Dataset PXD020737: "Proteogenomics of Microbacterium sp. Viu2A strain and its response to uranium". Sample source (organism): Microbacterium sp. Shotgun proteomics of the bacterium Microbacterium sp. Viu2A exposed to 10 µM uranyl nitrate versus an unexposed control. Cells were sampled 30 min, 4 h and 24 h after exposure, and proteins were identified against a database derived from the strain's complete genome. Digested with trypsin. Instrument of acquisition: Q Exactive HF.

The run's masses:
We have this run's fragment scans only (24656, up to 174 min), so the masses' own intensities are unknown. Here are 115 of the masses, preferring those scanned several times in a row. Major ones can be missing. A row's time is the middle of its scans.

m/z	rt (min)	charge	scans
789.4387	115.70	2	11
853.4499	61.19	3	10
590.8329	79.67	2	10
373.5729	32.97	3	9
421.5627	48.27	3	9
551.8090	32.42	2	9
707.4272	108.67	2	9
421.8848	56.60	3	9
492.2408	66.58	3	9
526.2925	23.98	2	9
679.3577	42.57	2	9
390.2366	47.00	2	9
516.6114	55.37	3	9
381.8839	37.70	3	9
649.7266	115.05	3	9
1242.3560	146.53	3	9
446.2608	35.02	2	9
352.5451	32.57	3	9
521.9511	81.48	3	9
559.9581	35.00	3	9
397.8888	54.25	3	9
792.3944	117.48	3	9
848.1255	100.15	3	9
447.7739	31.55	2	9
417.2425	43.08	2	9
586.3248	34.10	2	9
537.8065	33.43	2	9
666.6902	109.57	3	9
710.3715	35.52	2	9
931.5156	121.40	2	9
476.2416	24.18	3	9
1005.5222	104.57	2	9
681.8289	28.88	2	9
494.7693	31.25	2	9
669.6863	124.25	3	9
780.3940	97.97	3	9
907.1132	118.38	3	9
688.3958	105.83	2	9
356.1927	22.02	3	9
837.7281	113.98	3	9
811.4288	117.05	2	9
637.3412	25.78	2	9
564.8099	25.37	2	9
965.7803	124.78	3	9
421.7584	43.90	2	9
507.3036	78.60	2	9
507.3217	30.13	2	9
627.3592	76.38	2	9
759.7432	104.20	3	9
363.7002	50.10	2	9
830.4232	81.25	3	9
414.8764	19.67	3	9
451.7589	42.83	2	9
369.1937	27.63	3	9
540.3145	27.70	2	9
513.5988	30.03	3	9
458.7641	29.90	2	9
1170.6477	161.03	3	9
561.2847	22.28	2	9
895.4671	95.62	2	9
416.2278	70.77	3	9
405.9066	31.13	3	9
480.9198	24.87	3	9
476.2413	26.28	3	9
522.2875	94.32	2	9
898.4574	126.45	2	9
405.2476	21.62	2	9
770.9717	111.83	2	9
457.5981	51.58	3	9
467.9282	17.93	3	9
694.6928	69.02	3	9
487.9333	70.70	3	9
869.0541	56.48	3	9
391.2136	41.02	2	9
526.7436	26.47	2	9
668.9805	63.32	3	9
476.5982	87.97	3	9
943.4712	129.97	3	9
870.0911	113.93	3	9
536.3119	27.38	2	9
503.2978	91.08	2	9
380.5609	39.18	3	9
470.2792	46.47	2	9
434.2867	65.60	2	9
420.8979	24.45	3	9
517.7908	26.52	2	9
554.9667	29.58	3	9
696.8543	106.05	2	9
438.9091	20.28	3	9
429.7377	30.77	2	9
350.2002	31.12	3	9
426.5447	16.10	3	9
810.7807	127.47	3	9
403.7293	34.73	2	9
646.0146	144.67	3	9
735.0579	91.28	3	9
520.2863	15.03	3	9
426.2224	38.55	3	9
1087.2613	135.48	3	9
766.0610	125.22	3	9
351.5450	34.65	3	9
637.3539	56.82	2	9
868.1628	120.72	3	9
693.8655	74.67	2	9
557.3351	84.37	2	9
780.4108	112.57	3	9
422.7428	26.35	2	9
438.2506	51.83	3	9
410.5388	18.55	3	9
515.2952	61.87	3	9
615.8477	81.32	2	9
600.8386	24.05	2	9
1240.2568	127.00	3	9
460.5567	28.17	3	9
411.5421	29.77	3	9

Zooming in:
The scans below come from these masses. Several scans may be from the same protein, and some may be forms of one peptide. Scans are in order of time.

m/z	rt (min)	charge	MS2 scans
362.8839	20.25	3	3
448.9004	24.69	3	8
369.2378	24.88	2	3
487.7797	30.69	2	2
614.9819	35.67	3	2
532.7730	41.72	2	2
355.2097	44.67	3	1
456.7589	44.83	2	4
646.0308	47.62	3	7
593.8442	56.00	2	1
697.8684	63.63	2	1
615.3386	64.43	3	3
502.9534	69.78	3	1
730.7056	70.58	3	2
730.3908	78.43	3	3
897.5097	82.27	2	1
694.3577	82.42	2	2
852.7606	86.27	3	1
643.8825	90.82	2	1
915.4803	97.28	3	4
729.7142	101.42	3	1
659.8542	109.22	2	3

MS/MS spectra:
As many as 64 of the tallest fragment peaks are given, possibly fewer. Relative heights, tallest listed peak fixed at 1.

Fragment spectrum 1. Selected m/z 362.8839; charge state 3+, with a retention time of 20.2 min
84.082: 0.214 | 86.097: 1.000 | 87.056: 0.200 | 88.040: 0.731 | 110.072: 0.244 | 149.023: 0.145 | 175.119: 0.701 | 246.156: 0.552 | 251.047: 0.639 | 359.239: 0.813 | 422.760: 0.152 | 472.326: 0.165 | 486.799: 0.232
Labelled peaks:
84.082 → imm(K-NH3)
86.097 → imm(L/I)
87.056 → a1+
175.119 → y1+
246.156 → y2+
359.239 → y3+
422.760 → y7++
472.326 → y4+
486.799 → y8++
Possible peptides:
- NKRSELLAR (secure, 99%)
Source protein: PspA/IM30 family protein (F6W70_06225, A0AAD3X4A0, Microbacterium maritypicum)

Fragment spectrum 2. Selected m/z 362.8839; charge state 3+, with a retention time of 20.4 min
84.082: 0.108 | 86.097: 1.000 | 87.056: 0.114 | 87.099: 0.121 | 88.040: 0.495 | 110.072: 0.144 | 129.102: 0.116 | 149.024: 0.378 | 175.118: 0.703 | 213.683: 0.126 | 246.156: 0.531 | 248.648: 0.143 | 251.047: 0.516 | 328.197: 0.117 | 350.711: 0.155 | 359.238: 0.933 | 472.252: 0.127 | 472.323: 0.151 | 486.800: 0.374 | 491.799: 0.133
The same precursor as scan 1 and at about the same time. Recurring here: scan 1's y1+, y2+, y3+, y4+ and y8++.
Labelled peaks:
84.082 → imm(K-NH3)
86.097 → imm(L/I)
87.056 → a1+
87.099 → imm(L/I) isotope
175.118 → y1+
246.156 → y2+
359.238 → y3+
472.323 → y4+
486.800 → y8++
Possible peptides:
- NKRSELLAR (secure, 99%)
Source protein: PspA/IM30 family protein (F6W70_06225, A0AAD3X4A0, Microbacterium maritypicum)

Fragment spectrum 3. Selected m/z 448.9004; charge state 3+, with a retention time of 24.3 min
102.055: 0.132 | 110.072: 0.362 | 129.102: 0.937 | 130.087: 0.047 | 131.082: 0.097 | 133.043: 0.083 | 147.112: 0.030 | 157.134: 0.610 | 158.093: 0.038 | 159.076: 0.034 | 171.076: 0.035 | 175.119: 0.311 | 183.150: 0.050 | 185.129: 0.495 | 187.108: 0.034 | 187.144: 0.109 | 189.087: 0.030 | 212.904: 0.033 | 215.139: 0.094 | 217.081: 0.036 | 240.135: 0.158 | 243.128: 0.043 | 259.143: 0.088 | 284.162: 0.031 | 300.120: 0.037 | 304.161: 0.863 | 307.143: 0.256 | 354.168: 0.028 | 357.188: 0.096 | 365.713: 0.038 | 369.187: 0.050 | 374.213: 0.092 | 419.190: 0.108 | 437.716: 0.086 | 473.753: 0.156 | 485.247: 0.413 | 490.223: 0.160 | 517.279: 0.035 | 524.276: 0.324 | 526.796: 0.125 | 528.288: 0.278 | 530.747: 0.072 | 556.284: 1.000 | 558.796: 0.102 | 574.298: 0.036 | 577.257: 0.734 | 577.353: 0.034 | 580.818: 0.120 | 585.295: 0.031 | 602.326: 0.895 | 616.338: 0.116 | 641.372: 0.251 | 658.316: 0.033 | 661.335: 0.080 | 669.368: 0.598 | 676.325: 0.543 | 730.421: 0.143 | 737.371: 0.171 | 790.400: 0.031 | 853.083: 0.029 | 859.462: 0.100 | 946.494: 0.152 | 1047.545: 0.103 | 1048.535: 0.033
Labelled peaks:
102.055 → imm(E)
158.093 → y1-NH3+
175.119 → y1+
243.128 → b4++
304.161 → y2+
357.188 → b3+
419.190 → y3+
485.247 → b4+
490.223 → y4+
528.288 → a5+
556.284 → b5+
577.257 → y5+
641.372 → a6+
658.316 → y6-H2O+
669.368 → b6+
676.325 → y6+
Possible peptides:
- RAEQALVSADER (secure, 99%)
Source protein: Uncharacterized protein (NMQ05_11275, A0ACD4B225, Microbacterium maritypicum)
Likely also present: IAITSEKPQTTR, charge 3, m/z 448.92; its peaks: b2+ 185.129, y5+ 602.326, y6+ 730.421, y7+ 859.462, y8+ 946.494, y9+ 1047.545

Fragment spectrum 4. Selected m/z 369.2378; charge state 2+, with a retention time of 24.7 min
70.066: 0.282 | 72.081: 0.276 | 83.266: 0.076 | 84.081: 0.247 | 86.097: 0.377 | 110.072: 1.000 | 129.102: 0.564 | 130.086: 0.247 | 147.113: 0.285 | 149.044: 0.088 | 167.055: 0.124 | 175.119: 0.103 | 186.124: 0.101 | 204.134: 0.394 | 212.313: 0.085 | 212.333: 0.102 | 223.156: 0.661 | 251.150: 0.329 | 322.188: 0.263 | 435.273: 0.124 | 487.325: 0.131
Labelled peaks:
72.081 → imm(V)
84.081 → imm(K-NH3)
86.097 → imm(L/I)
110.072 → imm(H)
129.102 → y1-H2O+
130.086 → y1-NH3+
147.113 → y1+
186.124 → y2-H2O+
204.134 → y2+
223.156 → a2+
251.150 → b2+
322.188 → b3+
435.273 → b4+
487.325 → y5+
Possible peptides:
- HIALVGK (secure, 99%)
Source protein: Probable cytosol aminopeptidase (pepA, A0AAJ5VE59, Microbacterium maritypicum)

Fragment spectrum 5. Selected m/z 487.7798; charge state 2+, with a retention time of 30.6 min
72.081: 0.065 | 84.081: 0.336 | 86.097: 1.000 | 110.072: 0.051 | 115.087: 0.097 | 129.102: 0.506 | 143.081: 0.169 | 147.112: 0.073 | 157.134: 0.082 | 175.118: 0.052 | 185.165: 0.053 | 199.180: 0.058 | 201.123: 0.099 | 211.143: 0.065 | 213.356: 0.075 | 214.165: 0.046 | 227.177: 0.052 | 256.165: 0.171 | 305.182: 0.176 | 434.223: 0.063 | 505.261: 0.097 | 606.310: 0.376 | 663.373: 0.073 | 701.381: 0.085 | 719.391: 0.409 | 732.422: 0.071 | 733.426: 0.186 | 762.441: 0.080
Labelled peaks:
84.081 → imm(K-NH3)
86.097 → imm(L/I)
115.087 → a2+
129.102 → y1-H2O+
143.081 → b2+
147.112 → y1+
199.180 → internal-IL-CO
227.177 → internal-IL
256.165 → b3+
305.182 → y3+
434.223 → y4+
505.261 → y5+
606.310 → y6+
701.381 → y7-H2O+
719.391 → y7+
Possible peptides:
- AAILTAEGTK (secure, 99%)
Source protein: Paraslipin (F6W70_08185, A0A4Y4B724, Microbacterium maritypicum)

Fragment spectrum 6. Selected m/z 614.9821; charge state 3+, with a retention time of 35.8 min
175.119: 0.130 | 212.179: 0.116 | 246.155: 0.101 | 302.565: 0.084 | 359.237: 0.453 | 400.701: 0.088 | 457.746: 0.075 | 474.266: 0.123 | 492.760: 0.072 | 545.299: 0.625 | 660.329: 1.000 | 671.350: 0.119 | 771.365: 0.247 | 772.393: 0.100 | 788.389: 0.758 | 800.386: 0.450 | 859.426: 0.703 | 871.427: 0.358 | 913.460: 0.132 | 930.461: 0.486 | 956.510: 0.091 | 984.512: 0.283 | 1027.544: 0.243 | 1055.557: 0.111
Labelled peaks:
175.119 → y1+
246.155 → y2+
359.237 → y3+
400.701 → b6++
474.266 → y4+
492.760 → b8++
545.299 → y5+
660.329 → y6+
671.350 → b5+
771.365 → y7-NH3+
772.393 → a6+
788.389 → y7+
800.386 → b6+
859.426 → y8+
913.460 → b7+
930.461 → y9+
956.510 → a8+
984.512 → b8+
1027.544 → a9+
1055.557 → b9+
Possible peptides:
- KREQEELAAQDADLAR (secure, 99%)
Source protein: Uncharacterized protein (NMQ05_11275, A0ACD4B225, Microbacterium maritypicum)

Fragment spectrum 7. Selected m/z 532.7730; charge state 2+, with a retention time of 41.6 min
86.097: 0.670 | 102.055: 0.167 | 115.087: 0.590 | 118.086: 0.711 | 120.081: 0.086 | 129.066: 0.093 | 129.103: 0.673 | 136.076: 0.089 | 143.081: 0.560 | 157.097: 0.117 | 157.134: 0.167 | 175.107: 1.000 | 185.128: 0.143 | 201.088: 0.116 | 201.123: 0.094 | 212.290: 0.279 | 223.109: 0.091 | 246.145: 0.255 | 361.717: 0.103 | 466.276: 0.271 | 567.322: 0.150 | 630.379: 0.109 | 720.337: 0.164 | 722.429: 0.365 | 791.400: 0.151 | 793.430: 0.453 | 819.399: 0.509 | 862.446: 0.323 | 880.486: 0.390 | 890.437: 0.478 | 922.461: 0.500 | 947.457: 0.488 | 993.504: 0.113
Labelled peaks:
102.055 → imm(E)
115.087 → a2+
118.086 → y1+
129.066 → internal-AG
136.076 → imm(Y)
143.081 → b2+
157.097 → y2-H2O+
175.107 → y2+
201.088 → internal-AE
246.145 → y3+
720.337 → b6+
791.400 → a7+
793.430 → y7+
819.399 → b7+
862.446 → a8+
890.437 → b8+
922.461 → y8+
947.457 → b9+
993.504 → y9+
Possible peptides:
- AAEYREVAGV (secure, 99%)
Source protein: Orotidine-5'-phosphate decarboxylase (pyrF, A0AAJ5VE74, Microbacterium maritypicum)

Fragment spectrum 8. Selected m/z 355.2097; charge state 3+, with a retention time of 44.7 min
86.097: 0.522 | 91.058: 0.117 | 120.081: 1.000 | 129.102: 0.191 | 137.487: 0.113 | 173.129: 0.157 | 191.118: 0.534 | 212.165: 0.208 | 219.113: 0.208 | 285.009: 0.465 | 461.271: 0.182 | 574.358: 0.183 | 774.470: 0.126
Labelled peaks:
86.097 → imm(L/I)
120.081 → imm(F)
129.102 → y1-H2O+
191.118 → a2+
219.113 → b2+
461.271 → y4+
574.358 → y5+
774.470 → y7+
Possible peptides:
- AFASIIEGKK (probable, 90%)
Source protein: 3-isopropylmalate dehydratase large subunit (leuC, A0ACD4B1P6, Microbacterium maritypicum)

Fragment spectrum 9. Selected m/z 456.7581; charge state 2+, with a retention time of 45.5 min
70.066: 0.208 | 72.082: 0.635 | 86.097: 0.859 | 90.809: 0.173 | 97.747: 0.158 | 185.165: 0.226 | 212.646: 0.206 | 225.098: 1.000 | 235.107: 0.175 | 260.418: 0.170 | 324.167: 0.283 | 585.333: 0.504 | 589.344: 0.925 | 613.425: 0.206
Labelled peaks:
70.066 → imm(P)
72.082 → imm(V)
86.097 → imm(L/I)
225.098 → b2+
324.167 → b3+
589.344 → y5+
Possible peptides:
- SHVPGFLR (probable, 85%)
Source protein: Coproheme decarboxylase (chdC, A0AAJ5VAJ6, Microbacterium maritypicum)

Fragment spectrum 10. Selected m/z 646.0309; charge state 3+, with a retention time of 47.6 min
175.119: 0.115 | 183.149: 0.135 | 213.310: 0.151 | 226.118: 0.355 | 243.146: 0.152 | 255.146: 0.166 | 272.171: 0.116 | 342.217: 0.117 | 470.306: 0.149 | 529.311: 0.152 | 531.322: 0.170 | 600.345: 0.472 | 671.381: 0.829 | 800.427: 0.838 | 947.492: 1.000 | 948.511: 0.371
Labelled peaks:
175.119 → y1+
243.146 → internal-NK
255.146 → y2-NH3+
272.171 → y2+
342.217 → b3+
470.306 → b4+
529.311 → y5+
600.345 → y6+
671.381 → y7+
800.427 → y8+
947.492 → y9+
Possible peptides:
- KVNKPLTAHFEAAGVTPR (secure, 99%)
Source protein: Large ribosomal subunit protein uL3 (rplC, A0AAJ5V914, Microbacterium maritypicum)

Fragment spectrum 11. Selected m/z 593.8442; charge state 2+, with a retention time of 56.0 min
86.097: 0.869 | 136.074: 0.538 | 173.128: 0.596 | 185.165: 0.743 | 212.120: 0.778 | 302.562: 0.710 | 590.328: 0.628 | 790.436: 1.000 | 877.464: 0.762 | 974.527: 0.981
Labelled peaks:
86.097 → imm(L/I)
185.165 → a2+
590.328 → y6+
790.436 → y8+
877.464 → y9+
974.527 → y10+
Possible peptides:
- VLPSSLTSGVAR (probable, 90%)
Source protein: SDR family oxidoreductase (F6W70_07000, A0AAD3X6B4, Microbacterium maritypicum)

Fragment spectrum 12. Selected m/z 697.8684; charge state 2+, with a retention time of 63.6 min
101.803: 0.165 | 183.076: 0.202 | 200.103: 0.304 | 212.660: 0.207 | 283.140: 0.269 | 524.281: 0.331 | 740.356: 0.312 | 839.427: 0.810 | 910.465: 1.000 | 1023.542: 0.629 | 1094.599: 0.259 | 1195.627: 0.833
Labelled peaks:
183.076 → b2-NH3+
200.103 → b2+
283.140 → b3-H2O+
524.281 → y4+
740.356 → y6+
839.427 → y7+
910.465 → y8+
1023.542 → y9+
1094.599 → y10+
1195.627 → y11+
Possible peptides:
- AQTALAVTDTTFR (secure, 99%)
Source protein: Pyruvate carboxylase (F6W70_10440, A0AAD3X5Q4, Microbacterium maritypicum)

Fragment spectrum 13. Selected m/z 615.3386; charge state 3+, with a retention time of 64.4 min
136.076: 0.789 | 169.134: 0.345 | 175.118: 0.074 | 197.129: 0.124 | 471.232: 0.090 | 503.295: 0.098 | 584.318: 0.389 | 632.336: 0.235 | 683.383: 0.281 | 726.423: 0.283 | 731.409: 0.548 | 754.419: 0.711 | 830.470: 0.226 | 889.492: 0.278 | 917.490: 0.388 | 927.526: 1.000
Labelled peaks:
136.076 → imm(Y)
169.134 → internal-PV-CO
175.118 → y1+
197.129 → internal-PV
471.232 → b5+
503.295 → y4+
584.318 → b6+
632.336 → y5+
683.383 → b7+
726.423 → a8+
731.409 → y6+
754.419 → b8+
830.470 → y7+
889.492 → a9+
917.490 → b9+
927.526 → y8+
Possible peptides:
- RAGGEIVAYPVVETVQR (secure, 99%)
Source protein: N5-carboxyaminoimidazole ribonucleotide synthase (purK, A0AAD3X4E4, Microbacterium maritypicum)

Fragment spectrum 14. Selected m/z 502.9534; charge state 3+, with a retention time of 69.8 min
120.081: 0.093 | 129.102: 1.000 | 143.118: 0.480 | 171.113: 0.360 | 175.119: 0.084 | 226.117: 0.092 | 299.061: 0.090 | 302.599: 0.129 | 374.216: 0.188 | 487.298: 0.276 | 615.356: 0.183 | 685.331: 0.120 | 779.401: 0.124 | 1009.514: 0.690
Labelled peaks:
143.118 → a2+
171.113 → b2+
175.119 → y1+
374.216 → y3+
487.298 → y4+
615.356 → y5+
779.401 → b8+
Possible peptides:
- VAHLASEALQLAQR (probable, 90%)
Source protein: Uncharacterized protein (NMQ05_11275, A0ACD4B225, Microbacterium maritypicum)

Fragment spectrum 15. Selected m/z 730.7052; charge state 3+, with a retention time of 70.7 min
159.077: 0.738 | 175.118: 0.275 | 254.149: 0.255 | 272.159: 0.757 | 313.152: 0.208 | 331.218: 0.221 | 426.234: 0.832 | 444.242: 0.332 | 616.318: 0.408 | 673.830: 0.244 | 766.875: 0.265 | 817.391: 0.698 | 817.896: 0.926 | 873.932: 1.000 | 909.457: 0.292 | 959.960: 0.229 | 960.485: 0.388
Labelled peaks:
159.077 → b2+
175.118 → y1+
254.149 → b3-H2O+
272.159 → b3+
331.218 → y2+
426.234 → b5-H2O+
444.242 → b5+
616.318 → y12++
673.830 → y13++
766.875 → y15++
817.391 → y16++
817.896 → y16++ isotope
873.932 → y17++
909.457 → y18++
959.960 → y19++
Possible peptides:
- TGLTAITADDEAALAGTSAERR (probable, 90%)
Source protein: Pyruvate carboxylase (F6W70_10440, A0AAD3X5Q4, Microbacterium maritypicum)

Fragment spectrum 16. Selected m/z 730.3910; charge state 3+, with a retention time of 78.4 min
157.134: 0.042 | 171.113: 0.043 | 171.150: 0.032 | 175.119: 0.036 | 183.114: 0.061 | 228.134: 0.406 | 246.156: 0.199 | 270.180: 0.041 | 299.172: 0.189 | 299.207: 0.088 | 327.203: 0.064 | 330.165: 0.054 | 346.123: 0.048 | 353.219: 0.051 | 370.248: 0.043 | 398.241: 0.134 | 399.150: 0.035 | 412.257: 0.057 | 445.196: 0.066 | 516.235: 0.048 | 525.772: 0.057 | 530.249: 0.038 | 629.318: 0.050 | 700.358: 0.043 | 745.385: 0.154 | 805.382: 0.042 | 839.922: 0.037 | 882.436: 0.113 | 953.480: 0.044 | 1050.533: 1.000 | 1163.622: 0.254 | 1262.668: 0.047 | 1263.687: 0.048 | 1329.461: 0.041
Labelled peaks:
171.113 → internal-VA
175.119 → y1+
228.134 → b3+
246.156 → y2+
270.180 → internal-VVA
299.207 → a4+
327.203 → b4+
330.165 → internal-TEV
346.123 → internal-DTE
370.248 → a5+
398.241 → b5+
445.196 → internal-DTEV
525.772 → y10++
745.385 → y7+
839.922 → y16++
882.436 → y8+
953.480 → y9+
1050.533 → y10+
1163.622 → y11+
Possible peptides:
- AGVVALADTEVLPAHGEAIEAR (secure, 99%)
Source protein: Histidinol dehydrogenase (hisD, A0AAD3X611, Microbacterium maritypicum)

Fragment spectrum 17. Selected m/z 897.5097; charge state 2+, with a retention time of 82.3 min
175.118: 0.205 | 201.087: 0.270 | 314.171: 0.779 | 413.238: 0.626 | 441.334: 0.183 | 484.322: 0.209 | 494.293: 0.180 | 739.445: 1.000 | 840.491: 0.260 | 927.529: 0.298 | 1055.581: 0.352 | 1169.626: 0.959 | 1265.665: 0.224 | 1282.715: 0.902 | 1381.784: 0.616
Labelled peaks:
175.118 → y1+
201.087 → b2+
314.171 → b3+
413.238 → b4+
484.322 → y4+
494.293 → b5-H2O+
739.445 → b7+
840.491 → y8+
927.529 → y9+
1055.581 → b10+
1169.626 → y11+
1265.665 → y12-NH3+
1282.715 → y12+
1381.784 → y13+
Possible peptides:
- EAIVVLNQSTPGTPLVR (secure, 99%)
Source protein: AAA family ATPase (F6W70_10435, A0AAD3X890, Microbacterium maritypicum)

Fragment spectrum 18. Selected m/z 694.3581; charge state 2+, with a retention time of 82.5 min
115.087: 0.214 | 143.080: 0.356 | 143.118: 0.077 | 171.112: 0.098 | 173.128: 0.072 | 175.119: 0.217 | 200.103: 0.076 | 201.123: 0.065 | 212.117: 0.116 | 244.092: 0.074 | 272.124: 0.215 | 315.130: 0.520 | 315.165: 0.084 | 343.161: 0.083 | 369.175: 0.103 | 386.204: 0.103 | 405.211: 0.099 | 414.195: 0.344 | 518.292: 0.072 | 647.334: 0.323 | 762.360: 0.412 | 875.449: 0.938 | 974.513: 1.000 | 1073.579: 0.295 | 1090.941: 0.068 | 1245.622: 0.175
Labelled peaks:
115.087 → a2+
143.080 → b2+
175.119 → y1+
200.103 → b3+
244.092 → internal-AGD
272.124 → internal-GDV
315.130 → b4+
343.161 → internal-AGDV
386.204 → a5+
405.211 → y3+
414.195 → b5+
518.292 → y4+
647.334 → y5+
762.360 → y6+
875.449 → y7+
974.513 → y8+
1073.579 → y9+
1245.622 → y11+
Possible peptides:
- AAGDVVLDEITER (secure, 99%)
Source protein: Electron transfer flavoprotein subunit beta (fixA, A0A4Y4BAF0, Microbacterium maritypicum)

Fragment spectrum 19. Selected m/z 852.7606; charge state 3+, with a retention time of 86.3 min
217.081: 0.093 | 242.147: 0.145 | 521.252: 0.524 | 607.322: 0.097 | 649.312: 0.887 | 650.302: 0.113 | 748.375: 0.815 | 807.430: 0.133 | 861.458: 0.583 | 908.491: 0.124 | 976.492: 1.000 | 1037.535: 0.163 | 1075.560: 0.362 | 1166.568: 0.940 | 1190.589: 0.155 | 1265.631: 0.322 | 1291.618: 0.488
Labelled peaks:
217.081 → internal-TD
242.147 → b2+
521.252 → y4+
607.322 → b5+
649.312 → y5+
748.375 → y6+
807.430 → b7+
861.458 → y7+
908.491 → b8+
976.492 → y8+
1037.535 → b9+
1075.560 → y9+
1166.568 → b10+
1190.589 → y10+
1265.631 → b11+
1291.618 → y11+
Possible peptides:
- IQVEHTVTEEVTDVDLVQSQMR (secure, 99%)
Source protein: Pyruvate carboxylase (F6W70_10440, A0AAD3X5Q4, Microbacterium maritypicum)

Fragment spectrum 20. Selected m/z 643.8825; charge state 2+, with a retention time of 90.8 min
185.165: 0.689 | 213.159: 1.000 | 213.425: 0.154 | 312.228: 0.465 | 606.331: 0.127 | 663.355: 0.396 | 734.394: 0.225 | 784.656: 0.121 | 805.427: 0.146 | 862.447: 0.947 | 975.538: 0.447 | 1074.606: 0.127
Labelled peaks:
185.165 → a2+
213.159 → b2+
312.228 → b3+
606.331 → y6+
663.355 → y7+
734.394 → y8+
805.427 → y9+
862.447 → y10+
975.538 → y11+
1074.606 → y12+
Possible peptides:
- VIVIGAAGGGIFGR (secure, 99%)
Source protein: Universal stress protein (NMQ05_14305, A0ACD4B3Q7, Microbacterium maritypicum)

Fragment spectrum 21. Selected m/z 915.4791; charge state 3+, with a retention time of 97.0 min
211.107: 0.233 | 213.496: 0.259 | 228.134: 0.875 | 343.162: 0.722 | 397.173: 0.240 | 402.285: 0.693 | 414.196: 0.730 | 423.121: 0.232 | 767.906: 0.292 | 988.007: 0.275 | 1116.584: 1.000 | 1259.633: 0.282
Labelled peaks:
211.107 → b2-NH3+
228.134 → b2+
343.162 → b3+
397.173 → b4-NH3+
402.285 → y3+
414.196 → b4+
988.007 → y17++
1116.584 → y20++
Possible peptides:
- VQDAVGSINVLDPTSELGRFEDKVR (probable, 90%)
Source protein: PspA/IM30 family protein (F6W70_06225, A0AAD3X4A0, Microbacterium maritypicum)

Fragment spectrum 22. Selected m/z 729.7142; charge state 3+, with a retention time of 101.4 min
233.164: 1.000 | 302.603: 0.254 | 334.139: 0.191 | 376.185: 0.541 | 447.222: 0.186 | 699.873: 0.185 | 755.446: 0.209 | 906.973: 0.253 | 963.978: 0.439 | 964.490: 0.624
Labelled peaks:
233.164 → a2+
334.139 → internal-FDA
376.185 → b3+
447.222 → b4+
699.873 → y12++
755.446 → y7+
963.978 → y17++
Possible peptides:
- IFDALNDVEQMRPAIEAVR (probable, 90%)
Source protein: Pyruvate carboxylase (F6W70_10440, A0AAD3X5Q4, Microbacterium maritypicum)

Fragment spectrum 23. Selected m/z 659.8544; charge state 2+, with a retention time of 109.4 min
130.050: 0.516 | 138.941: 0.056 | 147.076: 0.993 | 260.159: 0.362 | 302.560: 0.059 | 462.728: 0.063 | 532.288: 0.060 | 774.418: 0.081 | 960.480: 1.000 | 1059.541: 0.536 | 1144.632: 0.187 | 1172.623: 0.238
Labelled peaks:
130.050 → y1-NH3+
147.076 → y1+
260.159 → y2+
532.288 → b4+
774.418 → b6+
960.480 → b8+
1059.541 → b9+
1144.632 → a10+
1172.623 → b10+
Possible peptides:
- LRFDEIADVLQ (secure, 99%)
Source protein: Coproheme decarboxylase (chdC, A0AAJ5VAJ6, Microbacterium maritypicum)

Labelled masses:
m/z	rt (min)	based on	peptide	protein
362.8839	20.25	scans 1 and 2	NKRSELLAR	PspA/IM30 family protein (A0AAD3X4A0)
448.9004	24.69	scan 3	RAEQALVSADER	Uncharacterized protein (A0ACD4B225)
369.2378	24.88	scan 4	HIALVGK	pepA
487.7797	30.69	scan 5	AAILTAEGTK	Paraslipin (A0A4Y4B724)
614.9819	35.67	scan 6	KREQEELAAQDADLAR	Uncharacterized protein (A0ACD4B225)
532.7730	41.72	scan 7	AAEYREVAGV	pyrF
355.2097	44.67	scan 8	AFASIIEGKK	leuC
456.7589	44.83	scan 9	SHVPGFLR	chdC
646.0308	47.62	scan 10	KVNKPLTAHFEAAGVTPR	rplC
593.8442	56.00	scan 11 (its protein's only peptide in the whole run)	VLPSSLTSGVAR	SDR family oxidoreductase (A0AAD3X6B4) (rests on one peptide)
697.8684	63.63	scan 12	AQTALAVTDTTFR	Pyruvate carboxylase (A0AAD3X5Q4)
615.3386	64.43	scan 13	RAGGEIVAYPVVETVQR	purK
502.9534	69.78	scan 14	VAHLASEALQLAQR	Uncharacterized protein (A0ACD4B225)
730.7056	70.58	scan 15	TGLTAITADDEAALAGTSAERR	Pyruvate carboxylase (A0AAD3X5Q4)
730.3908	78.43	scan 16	AGVVALADTEVLPAHGEAIEAR	hisD
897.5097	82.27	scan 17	EAIVVLNQSTPGTPLVR	AAA family ATPase (A0AAD3X890)
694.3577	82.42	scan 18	AAGDVVLDEITER	fixA
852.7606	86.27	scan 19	IQVEHTVTEEVTDVDLVQSQMR	Pyruvate carboxylase (A0AAD3X5Q4)
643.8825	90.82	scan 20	VIVIGAAGGGIFGR	Universal stress protein (A0ACD4B3Q7)
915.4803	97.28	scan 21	VQDAVGSINVLDPTSELGRFEDKVR	PspA/IM30 family protein (A0AAD3X4A0)
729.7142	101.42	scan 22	IFDALNDVEQMRPAIEAVR	Pyruvate carboxylase (A0AAD3X5Q4)
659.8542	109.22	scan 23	LRFDEIADVLQ	chdC

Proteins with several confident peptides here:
- Scans 1, 2 and 21: 2 peptides of PspA/IM30 family protein (F6W70_06225, A0AAD3X4A0, Microbacterium maritypicum). These scans cover residues 151-159 and 169-193 of its 247 residues.
- Scans 3, 6 and 14: 3 peptides of Uncharacterized protein (NMQ05_11275, A0ACD4B225, Microbacterium maritypicum). These scans cover residues 9-36 and 378-391 of its 442 residues.
- Scans 9 and 23: 2 peptides of Coproheme decarboxylase (chdC, A0AAJ5VAJ6, Microbacterium maritypicum). These scans cover residues 110-117 and 216-226 of its 226 residues.
- Scans 12, 15, 19 and 22: 4 peptides of Pyruvate carboxylase (F6W70_10440, A0AAD3X5Q4, Microbacterium maritypicum). These scans cover residues 297-318, 525-537, 642-660 and 939-960 of its 1135 residues.